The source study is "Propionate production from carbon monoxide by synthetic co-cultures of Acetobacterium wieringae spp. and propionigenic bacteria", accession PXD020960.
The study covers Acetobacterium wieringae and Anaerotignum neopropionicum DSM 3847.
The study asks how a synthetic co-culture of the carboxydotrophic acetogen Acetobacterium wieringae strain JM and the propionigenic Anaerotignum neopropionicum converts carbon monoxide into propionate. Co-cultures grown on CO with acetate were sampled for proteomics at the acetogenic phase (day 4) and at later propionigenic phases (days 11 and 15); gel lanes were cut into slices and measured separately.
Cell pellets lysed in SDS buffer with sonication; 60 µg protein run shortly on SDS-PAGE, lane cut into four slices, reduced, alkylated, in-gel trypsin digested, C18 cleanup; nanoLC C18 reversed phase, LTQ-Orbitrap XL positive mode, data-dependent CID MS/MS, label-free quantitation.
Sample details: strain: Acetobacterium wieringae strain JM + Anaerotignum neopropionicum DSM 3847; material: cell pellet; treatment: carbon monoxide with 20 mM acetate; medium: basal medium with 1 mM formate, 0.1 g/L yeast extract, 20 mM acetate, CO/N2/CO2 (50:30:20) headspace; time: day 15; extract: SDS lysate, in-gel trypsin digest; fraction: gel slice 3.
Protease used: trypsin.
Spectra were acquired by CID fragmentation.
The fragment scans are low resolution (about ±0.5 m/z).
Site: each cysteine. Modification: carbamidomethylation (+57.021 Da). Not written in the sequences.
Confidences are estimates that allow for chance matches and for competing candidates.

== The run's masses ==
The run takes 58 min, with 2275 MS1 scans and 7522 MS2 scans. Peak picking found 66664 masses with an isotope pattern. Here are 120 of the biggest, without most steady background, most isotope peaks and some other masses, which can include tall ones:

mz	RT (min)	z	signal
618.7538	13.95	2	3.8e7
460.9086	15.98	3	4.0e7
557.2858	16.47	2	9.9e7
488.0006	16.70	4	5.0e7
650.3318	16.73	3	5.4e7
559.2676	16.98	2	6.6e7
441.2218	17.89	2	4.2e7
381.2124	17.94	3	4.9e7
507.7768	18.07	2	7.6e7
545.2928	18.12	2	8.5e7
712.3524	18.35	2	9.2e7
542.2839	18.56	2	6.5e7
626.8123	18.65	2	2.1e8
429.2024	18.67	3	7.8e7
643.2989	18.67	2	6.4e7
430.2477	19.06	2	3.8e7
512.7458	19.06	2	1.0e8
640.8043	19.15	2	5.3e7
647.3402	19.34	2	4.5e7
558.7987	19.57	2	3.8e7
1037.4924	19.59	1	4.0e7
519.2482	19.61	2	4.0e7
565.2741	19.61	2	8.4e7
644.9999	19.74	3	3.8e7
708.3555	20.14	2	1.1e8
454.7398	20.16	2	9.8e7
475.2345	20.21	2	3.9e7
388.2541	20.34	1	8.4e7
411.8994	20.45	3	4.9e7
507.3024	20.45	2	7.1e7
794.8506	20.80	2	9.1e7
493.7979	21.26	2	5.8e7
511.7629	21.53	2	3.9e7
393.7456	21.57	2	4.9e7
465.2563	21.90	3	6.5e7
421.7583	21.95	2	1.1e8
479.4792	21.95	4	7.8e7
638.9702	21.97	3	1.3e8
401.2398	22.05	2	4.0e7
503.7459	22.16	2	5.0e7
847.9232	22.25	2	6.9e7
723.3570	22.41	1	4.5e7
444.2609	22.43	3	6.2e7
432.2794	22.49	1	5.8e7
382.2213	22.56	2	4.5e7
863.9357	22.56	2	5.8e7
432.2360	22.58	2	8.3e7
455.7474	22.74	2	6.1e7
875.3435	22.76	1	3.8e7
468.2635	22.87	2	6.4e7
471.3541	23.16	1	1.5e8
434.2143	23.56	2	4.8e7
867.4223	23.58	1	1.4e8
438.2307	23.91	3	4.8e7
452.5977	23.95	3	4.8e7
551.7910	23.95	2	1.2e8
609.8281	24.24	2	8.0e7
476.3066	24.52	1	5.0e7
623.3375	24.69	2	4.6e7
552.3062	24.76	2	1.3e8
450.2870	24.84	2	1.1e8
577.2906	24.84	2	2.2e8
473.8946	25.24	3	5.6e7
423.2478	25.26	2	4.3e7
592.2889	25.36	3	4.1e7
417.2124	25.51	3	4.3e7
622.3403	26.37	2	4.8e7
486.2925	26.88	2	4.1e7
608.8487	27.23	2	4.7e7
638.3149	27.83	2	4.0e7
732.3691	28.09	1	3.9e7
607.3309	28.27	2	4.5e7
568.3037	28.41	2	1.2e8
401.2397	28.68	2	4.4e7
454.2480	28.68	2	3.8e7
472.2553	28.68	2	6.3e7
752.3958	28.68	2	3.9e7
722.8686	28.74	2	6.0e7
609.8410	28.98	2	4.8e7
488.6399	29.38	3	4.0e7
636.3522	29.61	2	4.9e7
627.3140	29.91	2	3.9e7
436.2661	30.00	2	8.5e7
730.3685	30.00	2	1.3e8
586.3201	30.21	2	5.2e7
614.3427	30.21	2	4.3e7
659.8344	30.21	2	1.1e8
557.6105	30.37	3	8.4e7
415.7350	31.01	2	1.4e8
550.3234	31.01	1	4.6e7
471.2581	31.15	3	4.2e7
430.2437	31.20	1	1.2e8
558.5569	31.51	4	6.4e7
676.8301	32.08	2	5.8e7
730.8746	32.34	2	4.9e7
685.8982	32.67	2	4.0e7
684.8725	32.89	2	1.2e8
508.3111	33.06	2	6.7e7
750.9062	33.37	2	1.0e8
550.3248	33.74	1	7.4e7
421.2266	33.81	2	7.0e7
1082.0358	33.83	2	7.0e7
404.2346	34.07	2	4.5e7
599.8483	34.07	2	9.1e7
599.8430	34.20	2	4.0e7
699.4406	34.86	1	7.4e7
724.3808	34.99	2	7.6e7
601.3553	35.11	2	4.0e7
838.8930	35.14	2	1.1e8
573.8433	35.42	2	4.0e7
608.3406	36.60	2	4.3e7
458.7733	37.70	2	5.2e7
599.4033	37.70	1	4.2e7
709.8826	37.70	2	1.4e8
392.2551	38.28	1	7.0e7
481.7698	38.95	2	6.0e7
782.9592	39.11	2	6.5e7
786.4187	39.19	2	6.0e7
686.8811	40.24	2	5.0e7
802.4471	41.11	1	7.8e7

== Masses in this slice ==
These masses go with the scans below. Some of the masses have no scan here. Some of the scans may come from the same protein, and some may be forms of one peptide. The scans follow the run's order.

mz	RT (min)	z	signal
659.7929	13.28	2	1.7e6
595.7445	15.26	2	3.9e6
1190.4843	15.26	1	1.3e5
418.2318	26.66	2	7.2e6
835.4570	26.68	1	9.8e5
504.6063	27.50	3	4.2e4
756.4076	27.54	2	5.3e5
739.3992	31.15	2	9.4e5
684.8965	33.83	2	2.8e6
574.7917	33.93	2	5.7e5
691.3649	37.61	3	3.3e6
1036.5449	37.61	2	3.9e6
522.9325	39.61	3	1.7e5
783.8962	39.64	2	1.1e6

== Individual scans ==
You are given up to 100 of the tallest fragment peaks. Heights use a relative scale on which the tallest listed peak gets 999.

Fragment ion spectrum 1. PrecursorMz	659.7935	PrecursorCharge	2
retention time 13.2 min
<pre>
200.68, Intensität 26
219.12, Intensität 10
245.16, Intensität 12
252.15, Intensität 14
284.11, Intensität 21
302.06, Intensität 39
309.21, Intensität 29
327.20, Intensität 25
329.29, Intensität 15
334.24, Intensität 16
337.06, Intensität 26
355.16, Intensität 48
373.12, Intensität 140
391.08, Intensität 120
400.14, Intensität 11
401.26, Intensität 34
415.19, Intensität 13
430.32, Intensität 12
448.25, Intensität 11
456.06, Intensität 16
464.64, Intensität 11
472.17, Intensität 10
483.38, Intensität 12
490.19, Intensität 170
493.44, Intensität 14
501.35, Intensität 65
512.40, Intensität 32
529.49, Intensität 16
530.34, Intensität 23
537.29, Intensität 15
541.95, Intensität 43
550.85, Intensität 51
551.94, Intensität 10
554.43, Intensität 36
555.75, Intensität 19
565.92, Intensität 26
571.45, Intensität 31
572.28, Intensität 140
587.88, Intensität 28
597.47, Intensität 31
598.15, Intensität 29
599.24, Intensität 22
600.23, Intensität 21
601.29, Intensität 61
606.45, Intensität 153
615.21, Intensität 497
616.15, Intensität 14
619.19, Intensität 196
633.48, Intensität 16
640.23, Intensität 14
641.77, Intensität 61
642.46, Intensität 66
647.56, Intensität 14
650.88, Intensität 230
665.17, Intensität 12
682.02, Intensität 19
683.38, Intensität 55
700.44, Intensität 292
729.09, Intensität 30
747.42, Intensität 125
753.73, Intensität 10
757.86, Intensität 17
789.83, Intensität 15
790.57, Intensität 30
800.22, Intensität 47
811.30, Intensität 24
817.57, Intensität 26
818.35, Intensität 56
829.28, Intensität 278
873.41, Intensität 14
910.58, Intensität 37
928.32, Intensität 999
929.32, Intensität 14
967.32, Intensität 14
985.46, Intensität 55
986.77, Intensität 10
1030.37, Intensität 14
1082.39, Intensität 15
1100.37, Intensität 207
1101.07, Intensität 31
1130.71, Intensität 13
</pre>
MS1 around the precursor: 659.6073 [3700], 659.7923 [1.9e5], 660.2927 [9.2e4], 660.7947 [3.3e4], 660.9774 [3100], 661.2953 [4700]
Candidate peptides:
- KDQEAQEVGDEA: near certain, 99%
Annotated peaks:
  928.32 b8
  615.21 b11^2
  700.44 b6
  829.28 b7
  650.88 prec-18^2
  1100.37 b10
  619.19 y6
  490.19 y5
  606.45 b11-18^2
  572.28 b5
  373.12 y4-18
  747.42 y7
  391.08 y4
  501.35 b4
  601.29 y6-18
  818.35 y8
  985.46 b9
  683.38 b6-17
  355.16 b3-17
  800.22 y8-18
  554.43 b5-18
  811.30 b7-18

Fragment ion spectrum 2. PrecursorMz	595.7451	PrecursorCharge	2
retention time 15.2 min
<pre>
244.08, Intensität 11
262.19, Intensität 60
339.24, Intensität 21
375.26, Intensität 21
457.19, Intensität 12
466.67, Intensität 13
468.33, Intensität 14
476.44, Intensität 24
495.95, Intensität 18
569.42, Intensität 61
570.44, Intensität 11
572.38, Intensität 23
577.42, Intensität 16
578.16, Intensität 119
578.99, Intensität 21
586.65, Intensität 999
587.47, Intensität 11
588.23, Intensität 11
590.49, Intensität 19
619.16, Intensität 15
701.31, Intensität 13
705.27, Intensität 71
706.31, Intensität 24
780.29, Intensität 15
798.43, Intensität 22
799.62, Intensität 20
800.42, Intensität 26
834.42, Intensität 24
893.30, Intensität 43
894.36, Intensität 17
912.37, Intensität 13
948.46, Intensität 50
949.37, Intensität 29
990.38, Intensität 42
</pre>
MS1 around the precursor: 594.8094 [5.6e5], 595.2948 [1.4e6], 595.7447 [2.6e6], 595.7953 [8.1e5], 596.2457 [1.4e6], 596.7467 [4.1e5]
Candidate peptides:
- DQEAQEVGDEA: very likely, 90%
Annotated peaks:
  586.65 prec-18^2
  572.38 b5

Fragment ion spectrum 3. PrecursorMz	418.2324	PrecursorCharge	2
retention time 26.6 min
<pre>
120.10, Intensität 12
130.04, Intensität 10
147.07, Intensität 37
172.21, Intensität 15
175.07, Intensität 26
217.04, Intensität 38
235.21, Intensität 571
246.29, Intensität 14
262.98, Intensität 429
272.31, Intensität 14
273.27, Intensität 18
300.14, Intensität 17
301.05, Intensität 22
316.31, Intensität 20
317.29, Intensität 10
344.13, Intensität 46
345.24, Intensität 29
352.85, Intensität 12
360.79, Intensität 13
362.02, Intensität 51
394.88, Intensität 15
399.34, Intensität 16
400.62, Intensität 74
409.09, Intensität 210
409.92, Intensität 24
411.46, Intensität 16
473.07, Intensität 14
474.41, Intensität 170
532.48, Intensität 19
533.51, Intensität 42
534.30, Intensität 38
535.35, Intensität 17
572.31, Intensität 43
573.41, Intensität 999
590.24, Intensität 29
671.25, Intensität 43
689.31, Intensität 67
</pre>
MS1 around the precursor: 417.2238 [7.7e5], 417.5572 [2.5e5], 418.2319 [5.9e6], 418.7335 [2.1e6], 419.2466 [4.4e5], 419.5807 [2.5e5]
Candidate peptides:
- DFVEVVK: near certain, 99%
Annotated peaks:
  573.41 y5
  235.21 a2
  262.98 b2
  409.09 prec-18^2
  474.41 y4
  689.31 b6
  362.02 b3
  344.13 b3-18
  572.31 b5-18
  671.25 b6-18
  147.07 y1
  590.24 b5

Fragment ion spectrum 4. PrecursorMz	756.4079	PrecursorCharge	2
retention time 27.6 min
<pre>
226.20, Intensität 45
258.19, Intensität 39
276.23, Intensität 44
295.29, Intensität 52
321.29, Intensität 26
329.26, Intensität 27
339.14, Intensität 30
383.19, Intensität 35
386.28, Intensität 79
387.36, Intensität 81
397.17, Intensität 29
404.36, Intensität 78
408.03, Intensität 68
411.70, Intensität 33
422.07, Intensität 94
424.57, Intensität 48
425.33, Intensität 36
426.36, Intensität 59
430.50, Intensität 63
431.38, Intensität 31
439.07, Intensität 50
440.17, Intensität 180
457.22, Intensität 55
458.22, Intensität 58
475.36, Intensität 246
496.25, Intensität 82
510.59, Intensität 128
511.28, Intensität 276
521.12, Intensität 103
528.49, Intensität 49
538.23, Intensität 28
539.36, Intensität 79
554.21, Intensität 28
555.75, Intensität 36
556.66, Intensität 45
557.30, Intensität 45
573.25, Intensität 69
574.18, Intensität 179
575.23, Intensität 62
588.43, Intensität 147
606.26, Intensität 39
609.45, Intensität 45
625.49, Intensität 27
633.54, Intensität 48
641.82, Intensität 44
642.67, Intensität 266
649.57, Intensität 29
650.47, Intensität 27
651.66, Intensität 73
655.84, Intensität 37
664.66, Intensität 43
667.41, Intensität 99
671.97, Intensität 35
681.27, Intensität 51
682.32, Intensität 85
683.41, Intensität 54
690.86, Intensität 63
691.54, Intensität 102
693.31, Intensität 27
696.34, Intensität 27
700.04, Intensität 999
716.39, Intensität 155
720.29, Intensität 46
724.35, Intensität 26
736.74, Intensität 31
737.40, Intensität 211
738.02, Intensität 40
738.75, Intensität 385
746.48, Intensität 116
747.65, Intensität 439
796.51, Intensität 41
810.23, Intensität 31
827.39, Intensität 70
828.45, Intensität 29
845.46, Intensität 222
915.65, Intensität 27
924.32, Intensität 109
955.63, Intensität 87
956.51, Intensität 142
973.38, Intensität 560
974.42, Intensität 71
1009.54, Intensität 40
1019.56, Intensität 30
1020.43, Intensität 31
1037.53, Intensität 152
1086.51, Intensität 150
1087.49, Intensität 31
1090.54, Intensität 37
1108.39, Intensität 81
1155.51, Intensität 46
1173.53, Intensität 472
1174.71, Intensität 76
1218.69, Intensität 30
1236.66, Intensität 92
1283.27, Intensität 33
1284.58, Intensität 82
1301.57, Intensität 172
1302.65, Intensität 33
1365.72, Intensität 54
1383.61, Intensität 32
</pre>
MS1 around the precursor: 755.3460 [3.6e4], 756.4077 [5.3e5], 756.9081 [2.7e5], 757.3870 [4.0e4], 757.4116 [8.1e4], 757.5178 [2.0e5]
Candidate peptides:
- LPQSIQEQLAQEK: near certain, 99%
Annotated peaks:
  700.04 y12^2
  973.38 y8
  1173.53 y10
  747.65 prec-18^2
  511.28 a5
  475.36 y4
  845.46 y7
  1301.57 y11
  716.39 y6
  1037.53 b9
  1086.51 y9
  588.43 y5
  956.51 y8-17
  924.32 b8
  521.12 b5-18
  667.41 b6
  1236.66 b11
  1284.58 y11-17
  1108.39 b10
  539.36 b5
  404.36 y3
  1174.71 y10 isotope
  974.42 y8 isotope
  827.39 y7-18
  426.36 b4
  458.22 y4-17
  457.22 y4-18
  1365.72 b12
  1155.51 y10-18
  276.23 y2
  796.51 b7
  258.19 y2-18
  1090.54 b10-18
  1302.65 y11 isotope
  1087.49 y9 isotope
  1020.43 b9-17
  1019.56 b9-18
  1218.69 b11-18
  339.14 b3
  321.29 b3-18

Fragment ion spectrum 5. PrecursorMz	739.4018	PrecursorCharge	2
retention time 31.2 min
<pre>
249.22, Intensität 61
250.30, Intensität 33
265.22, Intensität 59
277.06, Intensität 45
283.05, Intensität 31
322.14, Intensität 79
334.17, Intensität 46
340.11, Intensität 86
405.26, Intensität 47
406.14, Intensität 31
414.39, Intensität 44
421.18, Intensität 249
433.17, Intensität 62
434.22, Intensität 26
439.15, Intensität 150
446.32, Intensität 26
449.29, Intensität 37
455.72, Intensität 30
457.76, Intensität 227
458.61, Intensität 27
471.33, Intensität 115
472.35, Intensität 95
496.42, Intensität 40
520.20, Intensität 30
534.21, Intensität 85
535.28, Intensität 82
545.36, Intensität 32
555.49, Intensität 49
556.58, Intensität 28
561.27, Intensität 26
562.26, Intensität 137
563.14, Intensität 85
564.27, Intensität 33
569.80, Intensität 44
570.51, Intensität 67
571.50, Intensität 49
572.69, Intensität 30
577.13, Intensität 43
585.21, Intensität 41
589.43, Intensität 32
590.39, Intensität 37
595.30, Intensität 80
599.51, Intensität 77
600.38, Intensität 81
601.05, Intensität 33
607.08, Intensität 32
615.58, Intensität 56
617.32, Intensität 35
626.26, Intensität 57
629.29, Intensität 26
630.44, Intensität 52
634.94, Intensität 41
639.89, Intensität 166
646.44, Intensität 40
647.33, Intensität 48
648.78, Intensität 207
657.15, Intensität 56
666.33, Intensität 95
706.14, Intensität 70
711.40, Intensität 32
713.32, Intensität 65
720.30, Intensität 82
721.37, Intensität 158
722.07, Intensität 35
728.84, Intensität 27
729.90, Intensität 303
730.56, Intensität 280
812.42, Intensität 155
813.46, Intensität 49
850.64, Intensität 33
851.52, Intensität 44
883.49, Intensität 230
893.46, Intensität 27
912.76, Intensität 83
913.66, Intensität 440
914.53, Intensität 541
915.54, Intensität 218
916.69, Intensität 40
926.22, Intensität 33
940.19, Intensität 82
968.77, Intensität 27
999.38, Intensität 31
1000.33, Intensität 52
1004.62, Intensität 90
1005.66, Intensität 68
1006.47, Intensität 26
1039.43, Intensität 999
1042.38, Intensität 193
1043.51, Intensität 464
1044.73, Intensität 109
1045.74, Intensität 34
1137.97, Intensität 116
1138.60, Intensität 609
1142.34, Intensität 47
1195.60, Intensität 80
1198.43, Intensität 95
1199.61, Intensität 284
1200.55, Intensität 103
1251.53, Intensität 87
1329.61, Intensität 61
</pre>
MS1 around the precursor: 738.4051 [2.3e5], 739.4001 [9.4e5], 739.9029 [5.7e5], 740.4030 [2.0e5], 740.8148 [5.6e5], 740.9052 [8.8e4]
Candidate peptides:
- LIDQDKVAGVVGTY: near certain, 99%
Annotated peaks:
  1039.43 b10
  1138.60 b11
  729.90 prec-18^2
  421.18 y4-18
  883.49 b8
  648.78 b13^2
  812.42 b7
  439.15 y4
  666.33 y7
  1251.53 y12
  340.11 y3
  595.30 y6
  1195.60 b12
  322.14 y3-18
  713.32 b6
  626.26 y12^2
  813.46 b7 isotope
  585.21 b5
  283.05 y2
  520.20 y5-18
  893.46 y9

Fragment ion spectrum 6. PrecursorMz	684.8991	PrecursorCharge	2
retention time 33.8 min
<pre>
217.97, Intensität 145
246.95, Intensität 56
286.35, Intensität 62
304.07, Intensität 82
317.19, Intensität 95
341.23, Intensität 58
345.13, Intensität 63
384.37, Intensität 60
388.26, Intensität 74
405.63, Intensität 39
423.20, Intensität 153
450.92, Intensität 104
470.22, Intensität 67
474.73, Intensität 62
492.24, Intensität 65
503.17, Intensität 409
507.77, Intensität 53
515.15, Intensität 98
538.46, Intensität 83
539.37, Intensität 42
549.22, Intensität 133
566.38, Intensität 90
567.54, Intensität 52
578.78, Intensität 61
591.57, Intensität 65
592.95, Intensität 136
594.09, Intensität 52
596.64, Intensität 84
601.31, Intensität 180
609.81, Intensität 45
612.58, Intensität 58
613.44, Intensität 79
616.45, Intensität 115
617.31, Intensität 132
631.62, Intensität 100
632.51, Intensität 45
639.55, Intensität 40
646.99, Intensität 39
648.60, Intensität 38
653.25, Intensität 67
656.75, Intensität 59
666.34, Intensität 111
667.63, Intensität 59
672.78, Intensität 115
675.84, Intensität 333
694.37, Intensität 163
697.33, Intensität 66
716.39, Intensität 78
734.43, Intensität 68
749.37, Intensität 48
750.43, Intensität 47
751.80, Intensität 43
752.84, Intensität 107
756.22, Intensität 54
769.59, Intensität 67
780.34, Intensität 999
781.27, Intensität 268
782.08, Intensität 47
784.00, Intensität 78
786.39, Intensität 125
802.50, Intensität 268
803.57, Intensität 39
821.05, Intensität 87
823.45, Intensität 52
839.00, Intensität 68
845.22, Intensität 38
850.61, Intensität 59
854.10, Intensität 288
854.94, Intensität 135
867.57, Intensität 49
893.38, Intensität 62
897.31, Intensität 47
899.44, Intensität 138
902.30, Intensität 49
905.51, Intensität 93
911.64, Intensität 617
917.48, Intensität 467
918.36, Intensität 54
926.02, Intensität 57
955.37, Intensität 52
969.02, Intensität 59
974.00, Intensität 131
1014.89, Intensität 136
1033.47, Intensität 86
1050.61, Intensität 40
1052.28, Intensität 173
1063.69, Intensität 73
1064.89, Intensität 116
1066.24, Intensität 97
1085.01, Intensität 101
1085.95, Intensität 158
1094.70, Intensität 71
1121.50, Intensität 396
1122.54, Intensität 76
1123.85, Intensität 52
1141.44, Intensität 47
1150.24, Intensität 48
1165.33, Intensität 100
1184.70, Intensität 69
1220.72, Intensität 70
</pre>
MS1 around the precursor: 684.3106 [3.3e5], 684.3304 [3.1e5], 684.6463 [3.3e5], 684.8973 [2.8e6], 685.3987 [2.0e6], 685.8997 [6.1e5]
Candidate peptides:
- LAVADINAAGGVLGK: near certain, 99%
Annotated peaks:
  675.84 prec-18^2
  601.31 y7
  899.44 y10
  592.95 y13^2
  786.39 y9
  317.19 y3
  1184.70 y13
  470.22 b5
  697.33 b7

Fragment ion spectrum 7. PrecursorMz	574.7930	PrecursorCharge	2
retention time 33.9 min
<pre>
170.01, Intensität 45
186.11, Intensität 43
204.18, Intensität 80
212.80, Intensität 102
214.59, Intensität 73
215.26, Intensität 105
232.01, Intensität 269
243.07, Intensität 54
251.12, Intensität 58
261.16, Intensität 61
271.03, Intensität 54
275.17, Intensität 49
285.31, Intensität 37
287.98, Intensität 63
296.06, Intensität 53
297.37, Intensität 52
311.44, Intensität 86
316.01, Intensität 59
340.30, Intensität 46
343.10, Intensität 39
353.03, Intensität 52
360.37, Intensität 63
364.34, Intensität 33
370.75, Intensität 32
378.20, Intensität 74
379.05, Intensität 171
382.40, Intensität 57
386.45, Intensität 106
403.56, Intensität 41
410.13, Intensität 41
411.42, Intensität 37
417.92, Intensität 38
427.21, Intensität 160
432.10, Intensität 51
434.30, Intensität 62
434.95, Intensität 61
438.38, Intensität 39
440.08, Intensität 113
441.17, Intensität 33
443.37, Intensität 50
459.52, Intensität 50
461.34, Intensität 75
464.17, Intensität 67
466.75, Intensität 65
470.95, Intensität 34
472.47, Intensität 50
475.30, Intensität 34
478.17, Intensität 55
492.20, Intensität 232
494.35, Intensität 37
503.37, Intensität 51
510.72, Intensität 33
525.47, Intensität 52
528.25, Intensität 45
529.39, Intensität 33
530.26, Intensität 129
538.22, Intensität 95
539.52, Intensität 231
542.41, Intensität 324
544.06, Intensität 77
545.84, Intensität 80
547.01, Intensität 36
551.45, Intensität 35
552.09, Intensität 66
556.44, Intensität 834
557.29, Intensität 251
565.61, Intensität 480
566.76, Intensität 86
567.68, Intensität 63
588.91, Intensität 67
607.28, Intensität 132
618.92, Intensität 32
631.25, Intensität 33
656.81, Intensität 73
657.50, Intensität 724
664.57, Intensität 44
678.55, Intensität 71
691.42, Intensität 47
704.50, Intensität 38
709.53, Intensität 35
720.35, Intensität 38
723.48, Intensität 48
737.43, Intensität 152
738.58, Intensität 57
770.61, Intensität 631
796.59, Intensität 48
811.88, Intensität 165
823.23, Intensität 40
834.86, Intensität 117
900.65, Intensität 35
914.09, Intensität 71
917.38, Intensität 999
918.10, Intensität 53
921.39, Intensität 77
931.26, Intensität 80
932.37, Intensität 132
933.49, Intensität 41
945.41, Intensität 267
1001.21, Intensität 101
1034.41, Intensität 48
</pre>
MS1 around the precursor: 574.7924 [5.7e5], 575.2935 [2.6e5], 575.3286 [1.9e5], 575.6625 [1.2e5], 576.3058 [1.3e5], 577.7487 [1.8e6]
Candidate peptides:
- ACFIDPLQGK: near certain, 99%
Annotated peaks:
  917.38 y8
  657.50 y6
  770.61 y7
  565.61 prec-18^2
  542.41 y5
  232.01 b2
  945.41 b8
  492.20 b4
  539.52 y9^2
  379.05 b3
  427.21 y4-18
  607.28 b5
  530.26 y9-18^2
  464.17 a4
  186.11 y2-18

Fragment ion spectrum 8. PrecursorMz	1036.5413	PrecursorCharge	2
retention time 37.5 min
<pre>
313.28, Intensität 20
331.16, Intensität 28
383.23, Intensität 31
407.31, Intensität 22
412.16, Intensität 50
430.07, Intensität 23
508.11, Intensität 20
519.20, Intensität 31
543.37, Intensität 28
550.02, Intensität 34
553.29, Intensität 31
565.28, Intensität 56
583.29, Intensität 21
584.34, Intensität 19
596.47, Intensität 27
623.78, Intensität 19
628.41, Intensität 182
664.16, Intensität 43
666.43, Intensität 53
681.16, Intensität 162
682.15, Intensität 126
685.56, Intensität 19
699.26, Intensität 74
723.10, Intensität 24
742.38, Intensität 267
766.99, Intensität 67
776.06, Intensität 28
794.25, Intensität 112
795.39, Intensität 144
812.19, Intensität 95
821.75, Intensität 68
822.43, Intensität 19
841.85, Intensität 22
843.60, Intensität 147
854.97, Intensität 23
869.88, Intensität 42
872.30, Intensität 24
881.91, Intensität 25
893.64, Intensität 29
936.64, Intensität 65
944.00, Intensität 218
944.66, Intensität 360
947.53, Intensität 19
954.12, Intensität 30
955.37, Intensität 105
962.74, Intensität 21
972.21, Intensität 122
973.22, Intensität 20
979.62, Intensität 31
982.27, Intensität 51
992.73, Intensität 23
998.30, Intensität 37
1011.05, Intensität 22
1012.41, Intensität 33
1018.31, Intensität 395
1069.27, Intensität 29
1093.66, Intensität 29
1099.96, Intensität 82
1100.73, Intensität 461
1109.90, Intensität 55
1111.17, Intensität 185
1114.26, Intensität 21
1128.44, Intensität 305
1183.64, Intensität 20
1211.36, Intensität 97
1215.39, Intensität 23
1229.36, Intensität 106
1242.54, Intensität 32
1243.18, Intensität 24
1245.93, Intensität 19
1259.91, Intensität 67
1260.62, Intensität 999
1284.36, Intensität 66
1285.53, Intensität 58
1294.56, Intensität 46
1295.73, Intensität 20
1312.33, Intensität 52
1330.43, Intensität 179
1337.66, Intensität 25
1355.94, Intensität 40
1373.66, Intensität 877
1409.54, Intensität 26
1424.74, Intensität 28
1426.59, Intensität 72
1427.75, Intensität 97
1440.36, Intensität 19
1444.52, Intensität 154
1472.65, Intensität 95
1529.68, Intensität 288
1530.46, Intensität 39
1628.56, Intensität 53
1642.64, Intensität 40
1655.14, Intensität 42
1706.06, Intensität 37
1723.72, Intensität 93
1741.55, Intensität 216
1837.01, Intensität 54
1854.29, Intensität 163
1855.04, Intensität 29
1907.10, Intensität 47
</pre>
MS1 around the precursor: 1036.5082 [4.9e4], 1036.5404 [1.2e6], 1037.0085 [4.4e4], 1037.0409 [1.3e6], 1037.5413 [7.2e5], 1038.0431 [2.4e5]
Candidate peptides:
- EANDLGVICGVTTNPSLIAK: near certain, 99%
Annotated peaks:
  1260.62 y12
  1373.66 y13
  1100.73 y11
  944.66 y9
  1128.44 b11
  1529.68 y15
  742.38 y7
  1741.55 b17
  628.41 y6
  1330.43 b13
  681.16 b7-18
  1444.52 b14
  843.60 y8
  795.39 b8-17
  972.21 b9 or y19^2
  794.25 b8-18
  1229.36 b12
  955.37 b9-17
  1211.36 b12-18
  1427.75 b14-17
  1472.65 y14
  812.19 b8
  1723.72 b17-18
  699.26 b7
  1426.59 b14-18
  936.64 y18^2
  1628.56 b16
  412.16 b4-18
  1012.41 b10-17
  1242.54 y12-18
  331.16 y3
  430.07 b4
  583.29 b6-17
  313.28 y3-18

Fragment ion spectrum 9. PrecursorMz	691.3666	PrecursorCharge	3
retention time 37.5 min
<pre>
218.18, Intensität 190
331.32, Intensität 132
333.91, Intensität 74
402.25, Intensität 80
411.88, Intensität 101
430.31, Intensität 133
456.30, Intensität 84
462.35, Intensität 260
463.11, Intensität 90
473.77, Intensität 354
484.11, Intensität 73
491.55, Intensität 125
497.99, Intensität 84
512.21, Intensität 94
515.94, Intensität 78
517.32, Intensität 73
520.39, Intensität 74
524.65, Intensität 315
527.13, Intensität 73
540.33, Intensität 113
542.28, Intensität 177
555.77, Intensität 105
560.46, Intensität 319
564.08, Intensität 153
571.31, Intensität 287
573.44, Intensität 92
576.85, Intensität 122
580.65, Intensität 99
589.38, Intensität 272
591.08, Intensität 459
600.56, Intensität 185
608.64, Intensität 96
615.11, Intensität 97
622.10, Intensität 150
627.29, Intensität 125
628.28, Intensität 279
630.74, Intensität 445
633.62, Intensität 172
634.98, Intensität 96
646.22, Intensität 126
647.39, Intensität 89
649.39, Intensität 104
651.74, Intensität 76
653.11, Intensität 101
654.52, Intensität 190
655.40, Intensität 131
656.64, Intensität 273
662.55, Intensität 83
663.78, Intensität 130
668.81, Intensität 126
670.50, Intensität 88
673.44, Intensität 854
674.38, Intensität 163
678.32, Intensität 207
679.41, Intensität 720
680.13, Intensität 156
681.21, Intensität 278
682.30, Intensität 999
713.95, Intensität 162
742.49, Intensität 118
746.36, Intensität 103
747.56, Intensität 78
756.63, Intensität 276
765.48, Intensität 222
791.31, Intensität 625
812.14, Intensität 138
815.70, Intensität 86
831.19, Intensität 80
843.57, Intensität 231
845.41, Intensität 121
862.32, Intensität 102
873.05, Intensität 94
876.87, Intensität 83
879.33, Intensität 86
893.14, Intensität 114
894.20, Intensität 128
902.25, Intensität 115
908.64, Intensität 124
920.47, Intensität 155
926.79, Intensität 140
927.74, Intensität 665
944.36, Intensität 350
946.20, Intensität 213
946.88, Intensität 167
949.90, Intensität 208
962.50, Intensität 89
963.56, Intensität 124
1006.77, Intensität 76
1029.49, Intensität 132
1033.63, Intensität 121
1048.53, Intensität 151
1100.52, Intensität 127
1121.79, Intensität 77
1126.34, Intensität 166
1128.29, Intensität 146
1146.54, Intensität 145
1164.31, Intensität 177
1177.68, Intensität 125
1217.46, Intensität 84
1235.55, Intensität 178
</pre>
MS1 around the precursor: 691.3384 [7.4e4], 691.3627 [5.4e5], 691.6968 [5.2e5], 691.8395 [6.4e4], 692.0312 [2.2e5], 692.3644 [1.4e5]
The same neutral mass as scan 8, at another charge and at about the same time. Shared peaks include that scan's y3, y6, y7, y8, y9 and y11.
Candidate peptides:
- EANDLGVICGVTTNPSLIAK: near certain, 99%
Annotated peaks:
  682.30 b7-17
  927.74 b18^2 or y18-18^2
  630.74 y12^2
  944.36 y9
  628.28 y6
  843.57 y8
  765.48 y15^2
  218.18 y2
  1029.49 b10
  331.32 y3
  1100.52 y11
  742.49 y7

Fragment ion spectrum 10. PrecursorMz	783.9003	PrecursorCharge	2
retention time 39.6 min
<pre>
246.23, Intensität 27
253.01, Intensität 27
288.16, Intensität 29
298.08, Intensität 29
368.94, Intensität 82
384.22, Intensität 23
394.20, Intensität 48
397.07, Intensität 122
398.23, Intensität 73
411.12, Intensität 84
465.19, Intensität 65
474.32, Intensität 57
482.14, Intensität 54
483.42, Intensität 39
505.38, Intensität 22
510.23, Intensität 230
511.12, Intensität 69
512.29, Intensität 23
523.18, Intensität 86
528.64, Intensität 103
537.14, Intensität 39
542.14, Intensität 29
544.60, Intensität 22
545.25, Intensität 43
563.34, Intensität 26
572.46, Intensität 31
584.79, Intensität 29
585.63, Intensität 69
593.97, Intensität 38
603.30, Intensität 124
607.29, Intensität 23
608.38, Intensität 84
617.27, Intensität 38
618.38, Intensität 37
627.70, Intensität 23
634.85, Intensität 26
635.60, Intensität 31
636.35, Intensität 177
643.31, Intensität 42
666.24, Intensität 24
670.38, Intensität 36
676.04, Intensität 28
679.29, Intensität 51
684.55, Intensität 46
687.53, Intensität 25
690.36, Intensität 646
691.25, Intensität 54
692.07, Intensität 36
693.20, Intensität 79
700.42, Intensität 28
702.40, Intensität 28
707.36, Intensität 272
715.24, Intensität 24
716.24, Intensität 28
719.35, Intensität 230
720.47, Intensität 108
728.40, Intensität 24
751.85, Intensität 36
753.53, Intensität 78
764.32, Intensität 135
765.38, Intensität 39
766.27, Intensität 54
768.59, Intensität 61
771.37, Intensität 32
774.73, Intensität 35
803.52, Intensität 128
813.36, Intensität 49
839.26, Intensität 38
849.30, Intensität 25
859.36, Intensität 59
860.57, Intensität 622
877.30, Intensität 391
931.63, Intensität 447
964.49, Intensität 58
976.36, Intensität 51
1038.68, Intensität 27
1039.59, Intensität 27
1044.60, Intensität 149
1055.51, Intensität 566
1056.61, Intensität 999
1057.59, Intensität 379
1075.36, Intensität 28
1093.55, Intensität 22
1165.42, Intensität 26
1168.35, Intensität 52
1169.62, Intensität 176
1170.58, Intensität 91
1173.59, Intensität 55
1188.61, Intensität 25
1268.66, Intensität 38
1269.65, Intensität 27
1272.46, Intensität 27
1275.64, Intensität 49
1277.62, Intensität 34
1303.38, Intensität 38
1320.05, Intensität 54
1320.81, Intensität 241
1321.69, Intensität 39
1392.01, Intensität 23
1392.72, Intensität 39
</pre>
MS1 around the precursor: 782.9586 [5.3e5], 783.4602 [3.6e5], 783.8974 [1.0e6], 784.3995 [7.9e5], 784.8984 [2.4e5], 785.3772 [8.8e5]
Candidate peptides:
- VM[Oxidation]FEIAGISEEVAR: near certain, 99%
Annotated peaks:
  690.36 y6
  860.57 y8
  931.63 y9
  877.30 b8
  707.36 b6
  1320.81 y12
  636.35 b5
  1044.60 y10
  764.32 b7
  803.52 y7
  603.30 y5
  523.18 b4
  608.38 a5
  964.49 b9
  474.32 y4
  1173.59 y11
  691.25 y6 isotope
  679.29 a6
  394.20 b3
  1392.72 b13
  765.38 b7 isotope
  246.23 y2
  1093.55 b10
  505.38 b4-18

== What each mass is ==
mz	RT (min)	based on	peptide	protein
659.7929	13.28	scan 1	KDQEAQEVGDEA	rplP
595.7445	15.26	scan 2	DQEAQEVGDEA	rplP
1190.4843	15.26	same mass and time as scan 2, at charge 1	DQEAQEVGDEA	rplP
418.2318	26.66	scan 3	DFVEVVK	tal
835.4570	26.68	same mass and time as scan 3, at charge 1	DFVEVVK	tal
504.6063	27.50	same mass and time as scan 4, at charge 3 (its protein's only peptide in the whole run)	LPQSIQEQLAQEK	ParB/RepB/Spo0J family partition protein (A0ABY6HEC1) (rests on one peptide)
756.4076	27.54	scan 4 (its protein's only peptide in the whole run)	LPQSIQEQLAQEK	ParB/RepB/Spo0J family partition protein (A0ABY6HEC1) (rests on one peptide)
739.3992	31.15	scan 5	LIDQDKVAGVVGTY	Leucine-, isoleucine-, valine-, threonine-, and alanine-binding protein (A0A136WD28)
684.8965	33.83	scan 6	LAVADINAAGGVLGK	Leucine-, isoleucine-, valine-, threonine-, and alanine-binding protein (A0A136WD28)
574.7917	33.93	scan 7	ACFIDPLQGK	Leucine-, isoleucine-, valine-, threonine-, and alanine-binding protein (A0A136WD28)
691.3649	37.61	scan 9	EANDLGVICGVTTNPSLIAK	tal
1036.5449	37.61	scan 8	EANDLGVICGVTTNPSLIAK	tal
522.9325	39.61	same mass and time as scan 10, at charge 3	VM[Oxidation]FEIAGISEEVAR	rplP
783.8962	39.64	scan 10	VM[Oxidation]FEIAGISEEVAR	rplP

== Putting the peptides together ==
- Scans 1, 2 and 10: 3 peptides of Large ribosomal subunit protein uL16 (rplP, A0A1F2PLU3, Acetobacterium wieringae). These scans cover residues 102-115 and 135-146 of its 146 residues.
- Scans 3, 8 and 9: 2 peptides of Probable transaldolase (tal, A0A136WCU6, Anaerotignum neopropionicum). These scans cover residues 15-34 and 38-44 of its 215 residues.
- Scans 5, 6 and 7: 3 peptides of Leucine-, isoleucine-, valine-, threonine-, and alanine-binding protein (braC_2, A0A136WD28, Anaerotignum neopropionicum). These scans cover residues 68-82, 105-118 and 158-167 of its 392 residues.